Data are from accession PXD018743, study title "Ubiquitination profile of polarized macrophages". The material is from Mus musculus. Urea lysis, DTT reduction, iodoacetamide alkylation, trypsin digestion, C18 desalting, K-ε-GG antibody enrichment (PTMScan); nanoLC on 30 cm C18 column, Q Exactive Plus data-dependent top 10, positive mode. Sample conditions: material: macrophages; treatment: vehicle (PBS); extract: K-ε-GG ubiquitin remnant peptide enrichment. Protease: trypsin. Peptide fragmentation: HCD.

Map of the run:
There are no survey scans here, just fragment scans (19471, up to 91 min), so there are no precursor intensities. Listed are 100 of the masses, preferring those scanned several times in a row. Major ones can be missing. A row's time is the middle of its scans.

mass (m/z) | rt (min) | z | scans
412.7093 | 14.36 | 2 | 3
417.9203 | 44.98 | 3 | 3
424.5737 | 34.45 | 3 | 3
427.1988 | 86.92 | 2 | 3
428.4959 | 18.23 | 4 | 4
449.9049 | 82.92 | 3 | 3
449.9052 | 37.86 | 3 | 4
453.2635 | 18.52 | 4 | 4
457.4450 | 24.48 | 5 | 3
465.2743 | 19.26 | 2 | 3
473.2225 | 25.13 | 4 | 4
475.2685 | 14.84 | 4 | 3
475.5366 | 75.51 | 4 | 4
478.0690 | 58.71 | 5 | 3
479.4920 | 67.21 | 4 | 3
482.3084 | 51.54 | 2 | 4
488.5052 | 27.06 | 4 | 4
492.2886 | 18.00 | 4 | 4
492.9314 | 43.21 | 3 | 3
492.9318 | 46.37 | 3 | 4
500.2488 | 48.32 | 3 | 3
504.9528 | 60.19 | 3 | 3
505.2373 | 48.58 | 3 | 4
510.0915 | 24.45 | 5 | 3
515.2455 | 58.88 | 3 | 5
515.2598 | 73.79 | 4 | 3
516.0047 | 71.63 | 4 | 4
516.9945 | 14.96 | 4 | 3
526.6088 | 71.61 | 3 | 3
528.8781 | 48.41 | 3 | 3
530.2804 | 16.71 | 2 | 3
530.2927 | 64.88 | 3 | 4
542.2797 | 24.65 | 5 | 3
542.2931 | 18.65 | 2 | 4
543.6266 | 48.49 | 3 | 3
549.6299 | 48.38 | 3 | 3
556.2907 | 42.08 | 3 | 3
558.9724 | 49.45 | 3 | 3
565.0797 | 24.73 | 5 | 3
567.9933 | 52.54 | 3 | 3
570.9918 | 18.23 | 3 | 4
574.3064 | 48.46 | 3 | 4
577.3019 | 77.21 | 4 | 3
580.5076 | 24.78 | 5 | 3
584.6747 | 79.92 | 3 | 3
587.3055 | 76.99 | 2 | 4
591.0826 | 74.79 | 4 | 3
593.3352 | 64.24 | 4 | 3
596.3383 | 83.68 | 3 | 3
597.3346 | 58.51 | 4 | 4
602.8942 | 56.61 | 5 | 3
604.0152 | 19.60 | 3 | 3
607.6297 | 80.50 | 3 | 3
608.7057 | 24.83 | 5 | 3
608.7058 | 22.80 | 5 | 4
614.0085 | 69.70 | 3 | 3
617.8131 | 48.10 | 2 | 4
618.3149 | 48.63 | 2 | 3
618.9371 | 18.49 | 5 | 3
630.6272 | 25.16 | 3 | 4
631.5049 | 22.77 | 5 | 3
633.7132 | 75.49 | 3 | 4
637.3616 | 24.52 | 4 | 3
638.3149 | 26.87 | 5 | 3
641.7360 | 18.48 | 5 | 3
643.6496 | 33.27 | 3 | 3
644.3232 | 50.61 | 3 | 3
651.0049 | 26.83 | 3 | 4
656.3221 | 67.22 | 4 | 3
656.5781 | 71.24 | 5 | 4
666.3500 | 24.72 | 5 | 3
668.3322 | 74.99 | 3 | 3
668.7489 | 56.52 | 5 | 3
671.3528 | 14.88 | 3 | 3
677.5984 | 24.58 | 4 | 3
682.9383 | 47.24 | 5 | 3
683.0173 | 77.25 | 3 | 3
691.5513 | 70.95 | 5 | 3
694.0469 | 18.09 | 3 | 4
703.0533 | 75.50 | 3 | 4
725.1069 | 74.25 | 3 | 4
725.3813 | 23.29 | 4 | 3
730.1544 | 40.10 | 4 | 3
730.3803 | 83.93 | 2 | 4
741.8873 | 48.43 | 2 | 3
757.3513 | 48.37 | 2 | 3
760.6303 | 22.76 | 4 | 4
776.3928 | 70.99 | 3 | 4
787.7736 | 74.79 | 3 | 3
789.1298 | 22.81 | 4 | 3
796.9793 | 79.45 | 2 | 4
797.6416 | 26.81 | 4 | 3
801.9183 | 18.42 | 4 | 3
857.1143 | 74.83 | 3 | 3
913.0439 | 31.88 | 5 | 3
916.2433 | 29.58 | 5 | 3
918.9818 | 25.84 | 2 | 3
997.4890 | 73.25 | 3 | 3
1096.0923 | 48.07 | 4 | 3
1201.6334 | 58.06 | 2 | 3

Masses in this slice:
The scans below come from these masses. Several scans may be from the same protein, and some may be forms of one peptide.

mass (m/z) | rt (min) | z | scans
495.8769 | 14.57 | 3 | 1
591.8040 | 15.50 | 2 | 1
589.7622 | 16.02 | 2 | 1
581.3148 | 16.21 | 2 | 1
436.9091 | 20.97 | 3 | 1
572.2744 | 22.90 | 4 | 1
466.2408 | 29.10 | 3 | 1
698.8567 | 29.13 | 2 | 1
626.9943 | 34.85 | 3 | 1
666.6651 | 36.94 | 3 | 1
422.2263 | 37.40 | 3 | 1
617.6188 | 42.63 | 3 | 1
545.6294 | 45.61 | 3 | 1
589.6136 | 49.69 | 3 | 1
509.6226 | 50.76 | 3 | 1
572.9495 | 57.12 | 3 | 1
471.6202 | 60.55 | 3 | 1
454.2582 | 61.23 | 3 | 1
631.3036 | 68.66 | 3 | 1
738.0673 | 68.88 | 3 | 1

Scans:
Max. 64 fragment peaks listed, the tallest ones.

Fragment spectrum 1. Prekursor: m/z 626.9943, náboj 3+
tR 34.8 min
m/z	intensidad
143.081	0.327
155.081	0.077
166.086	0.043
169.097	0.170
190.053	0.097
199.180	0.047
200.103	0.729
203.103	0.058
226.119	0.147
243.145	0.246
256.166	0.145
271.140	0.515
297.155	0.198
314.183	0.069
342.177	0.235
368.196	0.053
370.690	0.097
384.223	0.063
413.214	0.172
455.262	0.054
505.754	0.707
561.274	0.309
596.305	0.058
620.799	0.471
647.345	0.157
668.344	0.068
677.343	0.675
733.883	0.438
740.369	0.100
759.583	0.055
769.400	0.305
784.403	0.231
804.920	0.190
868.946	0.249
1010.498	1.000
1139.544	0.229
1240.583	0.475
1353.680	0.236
Candidate sequences:
1. AAGAAAIITEPEHTK[+114.0429]ER - 99%
Assignments: 647.345 is y4 | 784.403 is y5 | 1010.498 is y7 | 505.754 is y7^2 | 1139.544 is y8 | 1240.583 is y9 | 620.799 is y9^2 | 1353.680 is y10 | 677.343 is y10^2 | 733.883 is y11^2 | 769.400 is y12^2 | 804.920 is y13^2 | 868.946 is y15^2 | 143.081 is b2 | 200.103 is b3 | 271.140 is b4 | 342.177 is b5 | 413.214 is b6 | 561.274 is y8-18^2 | 243.145 is a4 | 314.183 is a5 | 256.166 is int AAI

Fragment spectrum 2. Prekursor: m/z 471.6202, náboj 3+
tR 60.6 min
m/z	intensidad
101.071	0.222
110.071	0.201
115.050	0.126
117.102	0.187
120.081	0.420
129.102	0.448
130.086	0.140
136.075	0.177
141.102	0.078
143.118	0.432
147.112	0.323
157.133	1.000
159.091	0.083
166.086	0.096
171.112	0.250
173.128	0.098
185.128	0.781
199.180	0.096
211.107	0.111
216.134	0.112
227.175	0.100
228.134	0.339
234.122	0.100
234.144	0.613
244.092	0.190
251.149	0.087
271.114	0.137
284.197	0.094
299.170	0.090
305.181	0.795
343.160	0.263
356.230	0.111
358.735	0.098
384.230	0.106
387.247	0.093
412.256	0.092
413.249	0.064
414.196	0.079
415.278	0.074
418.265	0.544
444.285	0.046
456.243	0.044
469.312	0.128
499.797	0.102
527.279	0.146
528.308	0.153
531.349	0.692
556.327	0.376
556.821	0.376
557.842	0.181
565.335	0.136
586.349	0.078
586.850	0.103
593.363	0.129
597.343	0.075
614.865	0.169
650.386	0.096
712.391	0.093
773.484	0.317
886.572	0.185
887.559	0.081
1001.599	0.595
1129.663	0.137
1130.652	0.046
Candidate sequences:
1. LAVQDLK[+114.0429]LLASK - 99%
Assignments: 147.112 is y1 | 234.144 is y2 | 305.181 is y3 | 418.265 is y4 | 531.349 is y5 | 773.484 is y6 | 387.247 is y6^2 | 886.572 is y7 | 1001.599 is y8 | 1129.663 is y9 | 565.335 is y9^2 | 614.865 is y10^2 | 650.386 is y11^2 | 185.128 is b2 | 284.197 is b3 | 412.256 is b4 | 527.279 is b5 | 129.102 is y1-18 | 130.086 is y1-17 | 216.134 is y2-18 | 556.327 is y9-18^2 | 556.821 is y9-17^2 | 157.133 is a2 | 143.118 is int AV-28 | 171.112 is int AV | 199.180 is int LL-28 | 227.175 is int LL | 228.134 is int VQ | 244.092 is int QD | 299.170 is int AVQ | 343.160 is int VQD | 356.230 is int LK[+114.0429] | 414.196 is int AVQD | 456.243 is int VQDL | 469.312 is int LK[+114.0429]L | 101.071 is Q immonium

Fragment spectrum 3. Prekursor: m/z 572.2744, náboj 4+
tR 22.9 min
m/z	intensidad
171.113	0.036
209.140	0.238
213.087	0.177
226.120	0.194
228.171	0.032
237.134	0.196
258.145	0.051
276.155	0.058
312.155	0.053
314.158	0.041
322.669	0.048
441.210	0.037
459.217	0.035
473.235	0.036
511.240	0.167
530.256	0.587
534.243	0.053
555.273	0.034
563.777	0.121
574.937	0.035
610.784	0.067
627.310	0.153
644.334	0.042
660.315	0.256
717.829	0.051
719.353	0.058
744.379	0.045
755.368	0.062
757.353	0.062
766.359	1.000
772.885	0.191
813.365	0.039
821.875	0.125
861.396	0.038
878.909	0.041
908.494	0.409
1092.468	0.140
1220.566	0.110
Candidate sequences:
1. K[+114.0429]TDAPQPDVKDEEGKEEEK - 99%
Assignments: 276.155 is y2 | 534.243 is y4 | 719.353 is y6 | 1092.468 is y9 | 1220.566 is y10 | 610.784 is y10^2 | 660.315 is y11^2 | 717.829 is y12^2 | 766.359 is y13^2 | 511.240 is y13^3 | 878.909 is y15^2 | 459.217 is b3 | 530.256 is b4 | 627.310 is b5 | 314.158 is b5^2 | 755.368 is b6 | 258.145 is y2-18 | 644.334 is y5-18 | 322.669 is y5-18^2 | 757.353 is y13-18^2 | 821.875 is y14-17^2 | 441.210 is b3-18 | 213.087 is int PD | 226.120 is int PQ | 228.171 is int VK | 312.155 is int PDV | 555.273 is int PDVKD

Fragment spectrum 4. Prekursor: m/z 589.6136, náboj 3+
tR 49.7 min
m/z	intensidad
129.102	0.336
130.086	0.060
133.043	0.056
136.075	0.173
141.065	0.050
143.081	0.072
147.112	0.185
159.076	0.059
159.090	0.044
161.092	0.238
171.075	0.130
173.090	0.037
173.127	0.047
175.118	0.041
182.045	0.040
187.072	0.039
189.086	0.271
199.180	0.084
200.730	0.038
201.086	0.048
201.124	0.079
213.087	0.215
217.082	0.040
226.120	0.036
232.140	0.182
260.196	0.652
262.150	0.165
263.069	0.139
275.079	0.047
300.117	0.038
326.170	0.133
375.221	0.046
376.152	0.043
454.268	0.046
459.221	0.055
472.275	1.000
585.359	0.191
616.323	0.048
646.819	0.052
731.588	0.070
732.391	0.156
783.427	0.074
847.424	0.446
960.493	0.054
Candidate sequences:
1. TSEK[+114.0429]C[+57.0215]SLDM[+15.9949]IPDLK - 99%
Assignments: 147.112 is y1 | 260.196 is y2 | 375.221 is y3 | 472.275 is y4 | 585.359 is y5 | 732.391 is y6 | 847.424 is y7 | 189.086 is b2 | 129.102 is y1-18 | 130.086 is y1-17 | 454.268 is y4-18 | 783.427 is y7-64 | 171.075 is b2-18 | 300.117 is b3-18 | 161.092 is a2 | 173.127 is int SL-28 | 201.124 is int SL | 213.087 is int PD | 217.082 is int SE | 263.069 is int DM[+15.9949] | 326.170 is int IPD | 376.152 is int LDM[+15.9949] | 459.221 is int SEK[+114.0429] | 133.043 is C(cam) immonium

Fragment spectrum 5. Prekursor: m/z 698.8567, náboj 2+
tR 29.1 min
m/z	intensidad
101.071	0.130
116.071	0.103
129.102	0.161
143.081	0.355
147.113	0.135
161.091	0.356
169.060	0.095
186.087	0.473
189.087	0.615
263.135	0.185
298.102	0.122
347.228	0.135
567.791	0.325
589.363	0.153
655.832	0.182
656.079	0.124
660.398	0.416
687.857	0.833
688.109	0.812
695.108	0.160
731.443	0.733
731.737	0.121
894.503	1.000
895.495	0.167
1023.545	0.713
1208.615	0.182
Candidate sequences:
1. STGQEYAAK[+114.0429]SLK - 99%
Assignments: 147.113 is y1 | 347.228 is y3 | 589.363 is y4 | 660.398 is y5 | 731.443 is y6 | 894.503 is y7 | 1023.545 is y8 | 1208.615 is y10 | 189.087 is b2 | 129.102 is y1-18 | 567.791 is y9-17^2 | 161.091 is a2 | 143.081 is int AA | 186.087 is int GQ | 101.071 is Q immonium

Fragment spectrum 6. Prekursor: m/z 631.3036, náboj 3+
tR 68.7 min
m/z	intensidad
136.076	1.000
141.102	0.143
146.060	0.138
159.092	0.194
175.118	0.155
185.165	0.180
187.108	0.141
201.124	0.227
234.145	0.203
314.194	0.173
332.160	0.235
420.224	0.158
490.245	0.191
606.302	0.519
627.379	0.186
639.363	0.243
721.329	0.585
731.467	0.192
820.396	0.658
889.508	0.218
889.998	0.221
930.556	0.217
Candidate sequences:
1. LSEK[+114.0429]EEEIVDWWSK - 90%
Assignments: 234.145 is y2 | 420.224 is y3 | 606.302 is y4 | 721.329 is y5 | 820.396 is y6 | 201.124 is b2 | 159.092 is W immonium

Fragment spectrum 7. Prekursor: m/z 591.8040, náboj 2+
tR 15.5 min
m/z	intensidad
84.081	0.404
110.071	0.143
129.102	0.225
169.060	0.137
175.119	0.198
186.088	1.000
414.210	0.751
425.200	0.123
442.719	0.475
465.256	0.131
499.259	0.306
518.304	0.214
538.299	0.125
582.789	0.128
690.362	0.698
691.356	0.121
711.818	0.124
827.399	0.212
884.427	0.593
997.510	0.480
Candidate sequences:
1. GQLGHGDTK[+114.0429]R - 99%
Assignments: 175.119 is y1 | 518.304 is y3 | 690.362 is y5 | 827.399 is y6 | 414.210 is y6^2 | 884.427 is y7 | 442.719 is y7^2 | 997.510 is y8 | 499.259 is y8^2 | 186.088 is b2 | 169.060 is b2-17 | 582.789 is p-18^2 | 110.071 is H immonium

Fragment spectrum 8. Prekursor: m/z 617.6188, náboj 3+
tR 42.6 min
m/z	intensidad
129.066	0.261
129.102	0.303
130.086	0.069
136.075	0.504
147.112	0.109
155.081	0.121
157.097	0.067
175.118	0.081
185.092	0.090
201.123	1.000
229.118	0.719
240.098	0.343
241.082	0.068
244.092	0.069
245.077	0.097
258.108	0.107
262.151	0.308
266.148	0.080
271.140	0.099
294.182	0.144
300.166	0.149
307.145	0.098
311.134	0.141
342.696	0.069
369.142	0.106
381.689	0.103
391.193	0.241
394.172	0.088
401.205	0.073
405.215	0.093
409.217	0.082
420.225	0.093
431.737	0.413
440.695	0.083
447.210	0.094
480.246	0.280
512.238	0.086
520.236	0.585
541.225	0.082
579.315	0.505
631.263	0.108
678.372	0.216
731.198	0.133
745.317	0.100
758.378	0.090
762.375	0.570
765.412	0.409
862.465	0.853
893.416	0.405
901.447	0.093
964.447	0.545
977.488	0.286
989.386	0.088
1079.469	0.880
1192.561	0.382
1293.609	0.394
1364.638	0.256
Candidate sequences:
1. GK[+114.0429]SDENEDPSVVGEFK - 99%
Assignments: 147.112 is y1 | 294.182 is y2 | 480.246 is y4 | 579.315 is y5 | 678.372 is y6 | 765.412 is y7 | 862.465 is y8 | 431.737 is y8^2 | 977.488 is y9 | 300.166 is b2 | 631.263 is b5 | 745.317 is b6 | 989.386 is b8 | 129.102 is y1-18 | 130.086 is y1-17 | 405.215 is y3-18

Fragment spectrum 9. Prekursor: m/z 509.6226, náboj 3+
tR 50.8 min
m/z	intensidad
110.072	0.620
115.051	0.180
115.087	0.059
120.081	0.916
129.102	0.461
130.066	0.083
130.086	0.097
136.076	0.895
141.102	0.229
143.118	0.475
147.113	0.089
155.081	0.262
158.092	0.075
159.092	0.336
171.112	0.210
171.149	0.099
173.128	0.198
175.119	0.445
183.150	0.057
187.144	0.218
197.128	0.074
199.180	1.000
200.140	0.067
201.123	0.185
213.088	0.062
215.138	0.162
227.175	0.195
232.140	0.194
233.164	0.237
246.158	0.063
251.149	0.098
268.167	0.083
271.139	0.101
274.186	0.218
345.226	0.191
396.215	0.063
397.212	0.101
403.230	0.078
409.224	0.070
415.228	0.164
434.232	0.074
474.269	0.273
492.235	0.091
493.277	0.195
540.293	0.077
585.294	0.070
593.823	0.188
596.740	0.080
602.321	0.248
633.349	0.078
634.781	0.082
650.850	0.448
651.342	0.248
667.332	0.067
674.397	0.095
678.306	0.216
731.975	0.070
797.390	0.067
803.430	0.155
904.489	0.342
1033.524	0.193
Candidate sequences:
1. LLPGLETESK[+114.0429]LGR - 99%
Assignments: 175.119 is y1 | 232.140 is y2 | 345.226 is y3 | 674.397 is y5 | 803.430 is y6 | 904.489 is y7 | 1033.524 is y8 | 602.321 is y10^2 | 650.850 is y11^2 | 434.232 is y11^3 | 227.175 is b2 | 158.092 is y1-17 | 199.180 is a2 | 268.167 is int LPG

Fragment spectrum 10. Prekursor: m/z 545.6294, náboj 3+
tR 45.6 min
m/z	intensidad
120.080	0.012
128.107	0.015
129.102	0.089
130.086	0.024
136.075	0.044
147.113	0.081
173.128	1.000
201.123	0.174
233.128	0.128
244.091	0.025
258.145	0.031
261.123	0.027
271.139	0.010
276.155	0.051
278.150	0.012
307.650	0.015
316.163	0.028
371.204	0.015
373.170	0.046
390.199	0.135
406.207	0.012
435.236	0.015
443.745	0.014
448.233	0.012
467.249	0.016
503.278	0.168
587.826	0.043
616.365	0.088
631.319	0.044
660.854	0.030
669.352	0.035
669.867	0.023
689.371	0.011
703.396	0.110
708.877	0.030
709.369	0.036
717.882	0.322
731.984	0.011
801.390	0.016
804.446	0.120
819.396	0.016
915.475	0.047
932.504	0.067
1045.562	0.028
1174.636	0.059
Candidate sequences:
1. SLPYK[+114.0429]QTSLLNEK - 99%
Assignments: 147.113 is y1 | 276.155 is y2 | 390.199 is y3 | 503.278 is y4 | 616.365 is y5 | 703.396 is y6 | 804.446 is y7 | 932.504 is y8 | 1174.636 is y9 | 587.826 is y9^2 | 669.352 is y10^2 | 717.882 is y11^2 | 201.123 is b2 | 129.102 is y1-18 | 130.086 is y1-17 | 258.145 is y2-18 | 373.170 is y3-17 | 708.877 is y11-18^2 | 709.369 is y11-17^2 | 173.128 is a2 | 233.128 is int PY-28 | 244.091 is int NE | 261.123 is int PY | 371.204 is int K[+114.0429]Q | 406.207 is int YK[+114.0429] | 631.319 is int PYK[+114.0429]Q | 819.396 is int PYK[+114.0429]QTS | 136.075 is Y immonium

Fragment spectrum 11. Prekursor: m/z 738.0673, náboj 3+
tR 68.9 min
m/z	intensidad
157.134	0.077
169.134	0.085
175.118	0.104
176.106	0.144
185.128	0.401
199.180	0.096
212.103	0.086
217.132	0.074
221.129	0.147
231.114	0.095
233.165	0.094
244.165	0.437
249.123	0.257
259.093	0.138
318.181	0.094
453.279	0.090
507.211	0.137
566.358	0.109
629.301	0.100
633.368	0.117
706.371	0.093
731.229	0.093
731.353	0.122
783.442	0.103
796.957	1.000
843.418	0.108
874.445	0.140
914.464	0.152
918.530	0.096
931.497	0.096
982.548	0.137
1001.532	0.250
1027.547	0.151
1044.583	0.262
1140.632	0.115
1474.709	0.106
Candidate sequences:
1. FTEEIPLK[+114.0429]ILAHNNFVGR - 99%
Assignments: 175.118 is y1 | 706.371 is y6 | 843.418 is y7 | 914.464 is y8 | 1027.547 is y9 | 1140.632 is y10 | 796.957 is y13^2 | 982.548 is y16^2 | 249.123 is b2 | 507.211 is b4 | 231.114 is b2-18 | 221.129 is a2 | 157.134 is int LA-28 | 185.128 is int LA | 259.093 is int EE

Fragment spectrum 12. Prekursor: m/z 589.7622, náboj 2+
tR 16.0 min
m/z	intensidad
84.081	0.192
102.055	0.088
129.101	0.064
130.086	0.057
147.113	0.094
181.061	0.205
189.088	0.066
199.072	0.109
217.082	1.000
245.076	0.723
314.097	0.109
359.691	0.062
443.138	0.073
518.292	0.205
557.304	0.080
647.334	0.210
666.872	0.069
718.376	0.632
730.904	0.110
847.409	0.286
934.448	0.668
Candidate sequences:
1. DESEAEK[+114.0429]EK - 99%
Assignments: 147.113 is y1 | 518.292 is y3 | 647.334 is y4 | 718.376 is y5 | 359.691 is y5^2 | 847.409 is y6 | 934.448 is y7 | 245.076 is b2 | 129.101 is y1-18 | 130.086 is y1-17 | 314.097 is b3-18 | 443.138 is b4-18 | 217.082 is a2 | 84.081 is K-17 immonium | 102.055 is E immonium

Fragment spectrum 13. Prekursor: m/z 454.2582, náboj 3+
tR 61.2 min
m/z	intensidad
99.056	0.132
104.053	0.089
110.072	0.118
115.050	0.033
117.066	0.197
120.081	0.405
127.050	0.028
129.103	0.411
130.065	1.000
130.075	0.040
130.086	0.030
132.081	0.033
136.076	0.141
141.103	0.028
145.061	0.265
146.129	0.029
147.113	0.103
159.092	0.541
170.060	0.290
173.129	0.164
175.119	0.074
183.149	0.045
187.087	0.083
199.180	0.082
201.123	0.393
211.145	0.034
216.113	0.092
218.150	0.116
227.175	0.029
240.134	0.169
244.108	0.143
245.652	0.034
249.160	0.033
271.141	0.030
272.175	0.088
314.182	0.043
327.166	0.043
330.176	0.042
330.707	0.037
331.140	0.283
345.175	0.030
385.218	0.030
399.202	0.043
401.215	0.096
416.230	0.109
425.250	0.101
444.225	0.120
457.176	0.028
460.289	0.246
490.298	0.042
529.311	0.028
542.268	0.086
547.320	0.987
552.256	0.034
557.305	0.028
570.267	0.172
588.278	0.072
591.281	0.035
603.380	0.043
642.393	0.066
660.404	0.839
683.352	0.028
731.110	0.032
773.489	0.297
Candidate sequences:
1. GSLSGWILSK[+114.0429]AK - 99%
Assignments: 147.113 is y1 | 218.150 is y2 | 460.289 is y3 | 547.320 is y4 | 660.404 is y5 | 330.707 is y5^2 | 773.489 is y6 | 145.061 is b2 | 345.175 is b4 | 588.278 is b6 | 129.103 is y1-18 | 130.086 is y1-17 | 201.123 is y2-17 | 529.311 is y4-18 | 642.393 is y5-18 | 127.050 is b2-18 | 240.134 is b3-18 | 327.166 is b4-18 | 570.267 is b6-18 | 683.352 is b7-18 | 117.066 is a2 | 199.180 is int IL-28 | 216.113 is int GW-28 | 227.175 is int IL | 244.108 is int GW | 314.182 is int K[+114.0429]A | 330.176 is int SK[+114.0429] | 331.140 is int SGW | 401.215 is int SK[+114.0429]A | 444.225 is int LSGW | 159.092 is W immonium

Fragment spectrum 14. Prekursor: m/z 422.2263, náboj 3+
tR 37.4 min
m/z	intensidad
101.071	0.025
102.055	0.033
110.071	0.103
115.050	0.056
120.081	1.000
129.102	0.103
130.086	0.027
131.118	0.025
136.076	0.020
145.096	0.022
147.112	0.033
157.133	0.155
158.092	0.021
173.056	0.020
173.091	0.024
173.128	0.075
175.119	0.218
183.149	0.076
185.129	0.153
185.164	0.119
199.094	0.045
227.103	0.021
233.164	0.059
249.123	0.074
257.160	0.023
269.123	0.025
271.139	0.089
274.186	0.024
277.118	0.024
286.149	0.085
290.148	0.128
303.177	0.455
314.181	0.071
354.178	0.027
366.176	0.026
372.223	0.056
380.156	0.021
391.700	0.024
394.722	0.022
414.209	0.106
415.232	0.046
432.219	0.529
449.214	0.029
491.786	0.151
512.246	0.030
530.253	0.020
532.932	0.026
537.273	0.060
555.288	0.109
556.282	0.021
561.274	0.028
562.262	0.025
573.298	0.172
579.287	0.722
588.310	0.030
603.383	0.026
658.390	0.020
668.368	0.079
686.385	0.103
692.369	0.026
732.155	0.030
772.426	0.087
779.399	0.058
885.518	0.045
Candidate sequences:
1. AK[+114.0429]TASLFEQR - 99%
Assignments: 175.119 is y1 | 303.177 is y2 | 432.219 is y3 | 579.287 is y4 | 290.148 is y4^2 | 692.369 is y5 | 779.399 is y6 | 314.181 is b2 | 415.232 is b3 | 573.298 is b5 | 686.385 is b6 | 158.092 is y1-17 | 286.149 is y2-17 | 414.209 is y3-18 | 561.274 is y4-18 | 562.262 is y4-17 | 588.310 is y9-18^2 | 555.288 is b5-18 | 668.368 is b6-18 | 658.390 is a6 | 145.096 is int TA-28 | 173.091 is int TA | 249.123 is int FE-28 | 277.118 is int FE | 101.071 is Q immonium | 102.055 is E immonium | 120.081 is F immonium

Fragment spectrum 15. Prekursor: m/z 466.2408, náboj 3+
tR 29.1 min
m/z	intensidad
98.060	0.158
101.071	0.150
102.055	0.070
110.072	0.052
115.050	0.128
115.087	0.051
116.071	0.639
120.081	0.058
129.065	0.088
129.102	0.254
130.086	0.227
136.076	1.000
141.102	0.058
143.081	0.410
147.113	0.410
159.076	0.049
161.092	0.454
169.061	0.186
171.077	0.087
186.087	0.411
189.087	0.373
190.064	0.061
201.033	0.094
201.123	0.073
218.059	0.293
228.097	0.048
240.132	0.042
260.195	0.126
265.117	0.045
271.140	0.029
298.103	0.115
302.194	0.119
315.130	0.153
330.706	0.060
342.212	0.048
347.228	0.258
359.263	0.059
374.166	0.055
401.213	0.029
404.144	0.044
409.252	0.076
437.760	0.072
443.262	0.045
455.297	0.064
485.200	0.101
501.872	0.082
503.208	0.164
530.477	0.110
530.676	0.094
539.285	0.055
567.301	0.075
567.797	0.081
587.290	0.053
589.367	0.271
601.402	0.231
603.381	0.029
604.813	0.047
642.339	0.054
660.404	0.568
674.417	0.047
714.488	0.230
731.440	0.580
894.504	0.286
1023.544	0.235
The same neutral mass as scan 5, in a different charge state and at about the same time. Shared peaks include scan 5's b2, y1, y3, y4, y5, y6, y7 and y8.
Candidate sequences:
1. STGQEYAAK[+114.0429]SLK - 99%
Assignments: 147.113 is y1 | 260.195 is y2 | 347.228 is y3 | 589.367 is y4 | 660.404 is y5 | 330.706 is y5^2 | 731.440 is y6 | 894.504 is y7 | 1023.544 is y8 | 604.813 is y10^2 | 189.087 is b2 | 374.166 is b4 | 503.208 is b5 | 129.102 is y1-18 | 130.086 is y1-17 | 567.301 is y9-18^2 | 567.797 is y9-17^2 | 171.077 is b2-18 | 228.097 is b3-18 | 485.200 is b5-18 | 161.092 is a2 | 115.087 is int AA-28 | 143.081 is int AA | 159.076 is int TG | 186.087 is int GQ | 201.123 is int SL | 315.130 is int GQE | 401.213 is int AK[+114.0429]S | 443.262 is int K[+114.0429]SL | 101.071 is Q immonium | 102.055 is E immonium | 136.076 is Y immonium

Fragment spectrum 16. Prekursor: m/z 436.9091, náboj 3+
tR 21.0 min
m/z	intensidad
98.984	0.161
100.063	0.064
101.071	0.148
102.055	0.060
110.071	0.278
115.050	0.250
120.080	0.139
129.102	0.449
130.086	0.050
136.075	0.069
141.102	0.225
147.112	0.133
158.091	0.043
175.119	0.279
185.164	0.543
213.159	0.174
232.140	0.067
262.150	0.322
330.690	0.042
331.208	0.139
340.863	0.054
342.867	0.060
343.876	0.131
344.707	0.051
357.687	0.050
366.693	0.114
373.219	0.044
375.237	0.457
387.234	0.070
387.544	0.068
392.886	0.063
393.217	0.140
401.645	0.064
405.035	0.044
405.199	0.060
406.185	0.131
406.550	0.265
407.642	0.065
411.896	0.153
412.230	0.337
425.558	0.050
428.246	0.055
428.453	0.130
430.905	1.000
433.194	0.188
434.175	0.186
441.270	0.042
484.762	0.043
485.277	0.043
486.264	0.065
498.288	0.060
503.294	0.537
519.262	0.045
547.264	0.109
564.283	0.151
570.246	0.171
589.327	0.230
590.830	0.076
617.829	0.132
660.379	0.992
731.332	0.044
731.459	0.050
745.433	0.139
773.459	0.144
Candidate sequences:
1. QGQHIK[+114.0429]QLSR - 99%
Assignments: 175.119 is y1 | 262.150 is y2 | 375.237 is y3 | 503.294 is y4 | 745.433 is y5 | 373.219 is y5^2 | 498.288 is y7^2 | 590.830 is y9^2 | 564.283 is b5 | 485.277 is y4-18 | 486.264 is y4-17 | 433.194 is b4-18 | 434.175 is b4-17 | 547.264 is b5-17 | 101.071 is a1 | 158.091 is a2 | 430.905 is p-18^3 | 110.071 is H immonium

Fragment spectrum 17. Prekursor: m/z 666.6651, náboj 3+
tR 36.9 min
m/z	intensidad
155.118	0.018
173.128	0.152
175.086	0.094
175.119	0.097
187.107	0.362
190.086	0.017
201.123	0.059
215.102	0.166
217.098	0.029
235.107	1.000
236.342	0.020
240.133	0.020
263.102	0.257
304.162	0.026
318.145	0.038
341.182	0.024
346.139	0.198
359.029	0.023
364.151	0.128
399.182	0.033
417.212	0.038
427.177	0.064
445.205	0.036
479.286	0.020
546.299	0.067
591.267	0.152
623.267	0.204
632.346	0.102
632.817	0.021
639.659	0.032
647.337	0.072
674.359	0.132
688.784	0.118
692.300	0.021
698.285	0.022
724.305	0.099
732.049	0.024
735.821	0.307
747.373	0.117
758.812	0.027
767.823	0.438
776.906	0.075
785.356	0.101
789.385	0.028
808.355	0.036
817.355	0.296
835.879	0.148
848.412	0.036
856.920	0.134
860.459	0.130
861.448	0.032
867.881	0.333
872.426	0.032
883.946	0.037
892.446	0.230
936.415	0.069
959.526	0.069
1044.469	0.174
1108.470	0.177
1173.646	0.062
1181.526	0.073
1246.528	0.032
Candidate sequences:
1. DVAC[+57.0215]GANHTLVLDSQK[+114.0429]R - 99%
Assignments: 175.119 is y1 | 632.346 is y4 | 747.373 is y5 | 860.459 is y6 | 959.526 is y7 | 1173.646 is y9 | 776.906 is y13^2 | 856.920 is y14^2 | 892.446 is y15^2 | 215.102 is b2 | 848.412 is y14-17^2 | 187.107 is a2

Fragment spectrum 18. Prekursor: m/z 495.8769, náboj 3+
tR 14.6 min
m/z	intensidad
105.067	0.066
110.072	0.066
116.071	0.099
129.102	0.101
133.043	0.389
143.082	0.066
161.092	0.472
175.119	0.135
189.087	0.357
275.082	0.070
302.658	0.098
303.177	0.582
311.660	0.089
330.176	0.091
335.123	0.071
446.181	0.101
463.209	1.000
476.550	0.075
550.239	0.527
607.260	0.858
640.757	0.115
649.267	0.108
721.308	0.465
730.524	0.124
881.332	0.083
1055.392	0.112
Candidate sequences:
1. TSK[+114.0429]SSC[+57.0215]NGSC[+57.0215]GAR - 99%
Assignments: 175.119 is y1 | 303.177 is y3 | 463.209 is y4 | 550.239 is y5 | 607.260 is y6 | 721.308 is y7 | 881.332 is y8 | 1055.392 is y10 | 649.267 is y11^2 | 189.087 is b2 | 446.181 is y4-17 | 640.757 is y11-17^2 | 161.092 is a2 | 275.082 is int C[+57.0215]N | 330.176 is int SK[+114.0429] | 133.043 is C(cam) immonium

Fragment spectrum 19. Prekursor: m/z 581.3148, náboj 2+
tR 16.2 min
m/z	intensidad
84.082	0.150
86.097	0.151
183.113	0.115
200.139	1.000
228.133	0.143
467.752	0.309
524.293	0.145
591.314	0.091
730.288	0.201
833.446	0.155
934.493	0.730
Candidate sequences:
1. NITK[+114.0429]QTQSK - 95%
Assignments: 591.314 is y5 | 833.446 is y6 | 934.493 is y7 | 467.752 is y7^2 | 524.293 is y8^2 | 228.133 is b2 | 200.139 is a2 | 84.082 is K-17 immonium | 86.097 is L/I immonium

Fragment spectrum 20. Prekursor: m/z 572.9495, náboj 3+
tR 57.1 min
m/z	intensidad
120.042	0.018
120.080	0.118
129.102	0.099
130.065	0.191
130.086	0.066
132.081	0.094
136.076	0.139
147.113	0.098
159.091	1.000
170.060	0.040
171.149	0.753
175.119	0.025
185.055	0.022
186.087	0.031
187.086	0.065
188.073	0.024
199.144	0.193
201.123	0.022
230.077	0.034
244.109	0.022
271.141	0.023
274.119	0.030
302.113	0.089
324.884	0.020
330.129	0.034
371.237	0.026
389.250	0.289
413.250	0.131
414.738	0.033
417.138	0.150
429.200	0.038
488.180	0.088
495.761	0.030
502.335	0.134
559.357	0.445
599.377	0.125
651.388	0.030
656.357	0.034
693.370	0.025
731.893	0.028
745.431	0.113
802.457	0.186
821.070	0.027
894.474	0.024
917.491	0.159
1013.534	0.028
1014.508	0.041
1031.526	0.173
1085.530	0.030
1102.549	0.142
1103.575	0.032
Candidate sequences:
1. VVDDWANDGWGLK[+114.0429]K - 99%
Assignments: 147.113 is y1 | 389.250 is y2 | 502.335 is y3 | 559.357 is y4 | 745.431 is y5 | 802.457 is y6 | 917.491 is y7 | 1031.526 is y8 | 199.144 is b2 | 429.200 is b4 | 129.102 is y1-18 | 130.086 is y1-17 | 371.237 is y2-18 | 1014.508 is y8-17 | 1085.530 is y9-17 | 171.149 is a2 | 186.087 is int AN | 230.077 is int ND | 244.109 is int GW | 274.119 is int DW-28 | 302.113 is int DW | 330.129 is int VDD | 413.250 is int GLK[+114.0429] | 417.138 is int DDW | 488.180 is int DDWA | 159.091 is W immonium

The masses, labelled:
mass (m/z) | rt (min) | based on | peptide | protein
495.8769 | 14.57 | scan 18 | TSK[+114.0429]SSC[+57.0215]NGSC[+57.0215]GAR | Stk17b
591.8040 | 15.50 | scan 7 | GQLGHGDTK[+114.0429]R | Rcc2
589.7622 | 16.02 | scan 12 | DESEAEK[+114.0429]EK | Rcc2
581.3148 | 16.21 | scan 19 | NITK[+114.0429]QTQSK | Igf2bp3 (or a close relative)
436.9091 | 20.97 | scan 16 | QGQHIK[+114.0429]QLSR | Igf2bp3
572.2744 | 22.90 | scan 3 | K[+114.0429]TDAPQPDVKDEEGKEEEK | Canx
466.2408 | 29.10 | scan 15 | STGQEYAAK[+114.0429]SLK | Stk17b
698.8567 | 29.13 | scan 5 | STGQEYAAK[+114.0429]SLK | Stk17b
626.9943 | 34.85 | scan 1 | AAGAAAIITEPEHTK[+114.0429]ER | Rcc2
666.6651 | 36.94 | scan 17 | DVAC[+57.0215]GANHTLVLDSQK[+114.0429]R | Rcc2
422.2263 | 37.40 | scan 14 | AK[+114.0429]TASLFEQR | Myof
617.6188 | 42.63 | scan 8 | GK[+114.0429]SDENEDPSVVGEFK | Myof
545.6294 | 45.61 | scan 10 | SLPYK[+114.0429]QTSLLNEK | Myof
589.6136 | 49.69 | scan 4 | TSEK[+114.0429]C[+57.0215]SLDM[+15.9949]IPDLK | Myof
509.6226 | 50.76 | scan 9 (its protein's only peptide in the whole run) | LLPGLETESK[+114.0429]LGR | Dnaaf5 (rests on one peptide)
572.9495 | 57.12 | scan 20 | VVDDWANDGWGLK[+114.0429]K | Canx
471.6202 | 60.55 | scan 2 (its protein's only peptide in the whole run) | LAVQDLK[+114.0429]LLASK | Ints7 (rests on one peptide)
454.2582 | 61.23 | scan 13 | GSLSGWILSK[+114.0429]AK | Canx
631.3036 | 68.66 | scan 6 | LSEK[+114.0429]EEEIVDWWSK | Myof
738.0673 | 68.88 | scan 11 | FTEEIPLK[+114.0429]ILAHNNFVGR | Igf2bp3

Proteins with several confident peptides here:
- Scans 1, 7, 12 and 17: 4 peptides of Protein RCC2 (Rcc2, Q8BK67). These scans cover residues 76-92, 178-187, 332-348 and 500-508 of its 520 residues.
- Scans 3, 13 and 20: 3 peptides of Calnexin (Canx, P35564). These scans cover residues 79-90, 447-460 and 517-535 of its 591 residues.
- Scans 4, 6, 8, 10 and 14: 5 peptides of Myoferlin (Myof, Q69ZN7). These scans cover residues 98-110, 1430-1443, 1493-1508, 1902-1915 and 1922-1931 of its 2048 residues.
- Scans 5, 15 and 18: 2 peptides of Serine/threonine-protein kinase 17B (Stk17b, Q8BG48). These scans cover residues 54-65 and 325-337 of its 372 residues.
- Scans 11, 16 and 19: 3 peptides of Insulin-like growth factor 2 mRNA-binding protein 3 (Igf2bp3, Q9CPN8). These scans cover residues 220-228, 273-290 and 424-433 of its 579 residues. 1 of the peptides could also come from a close relative.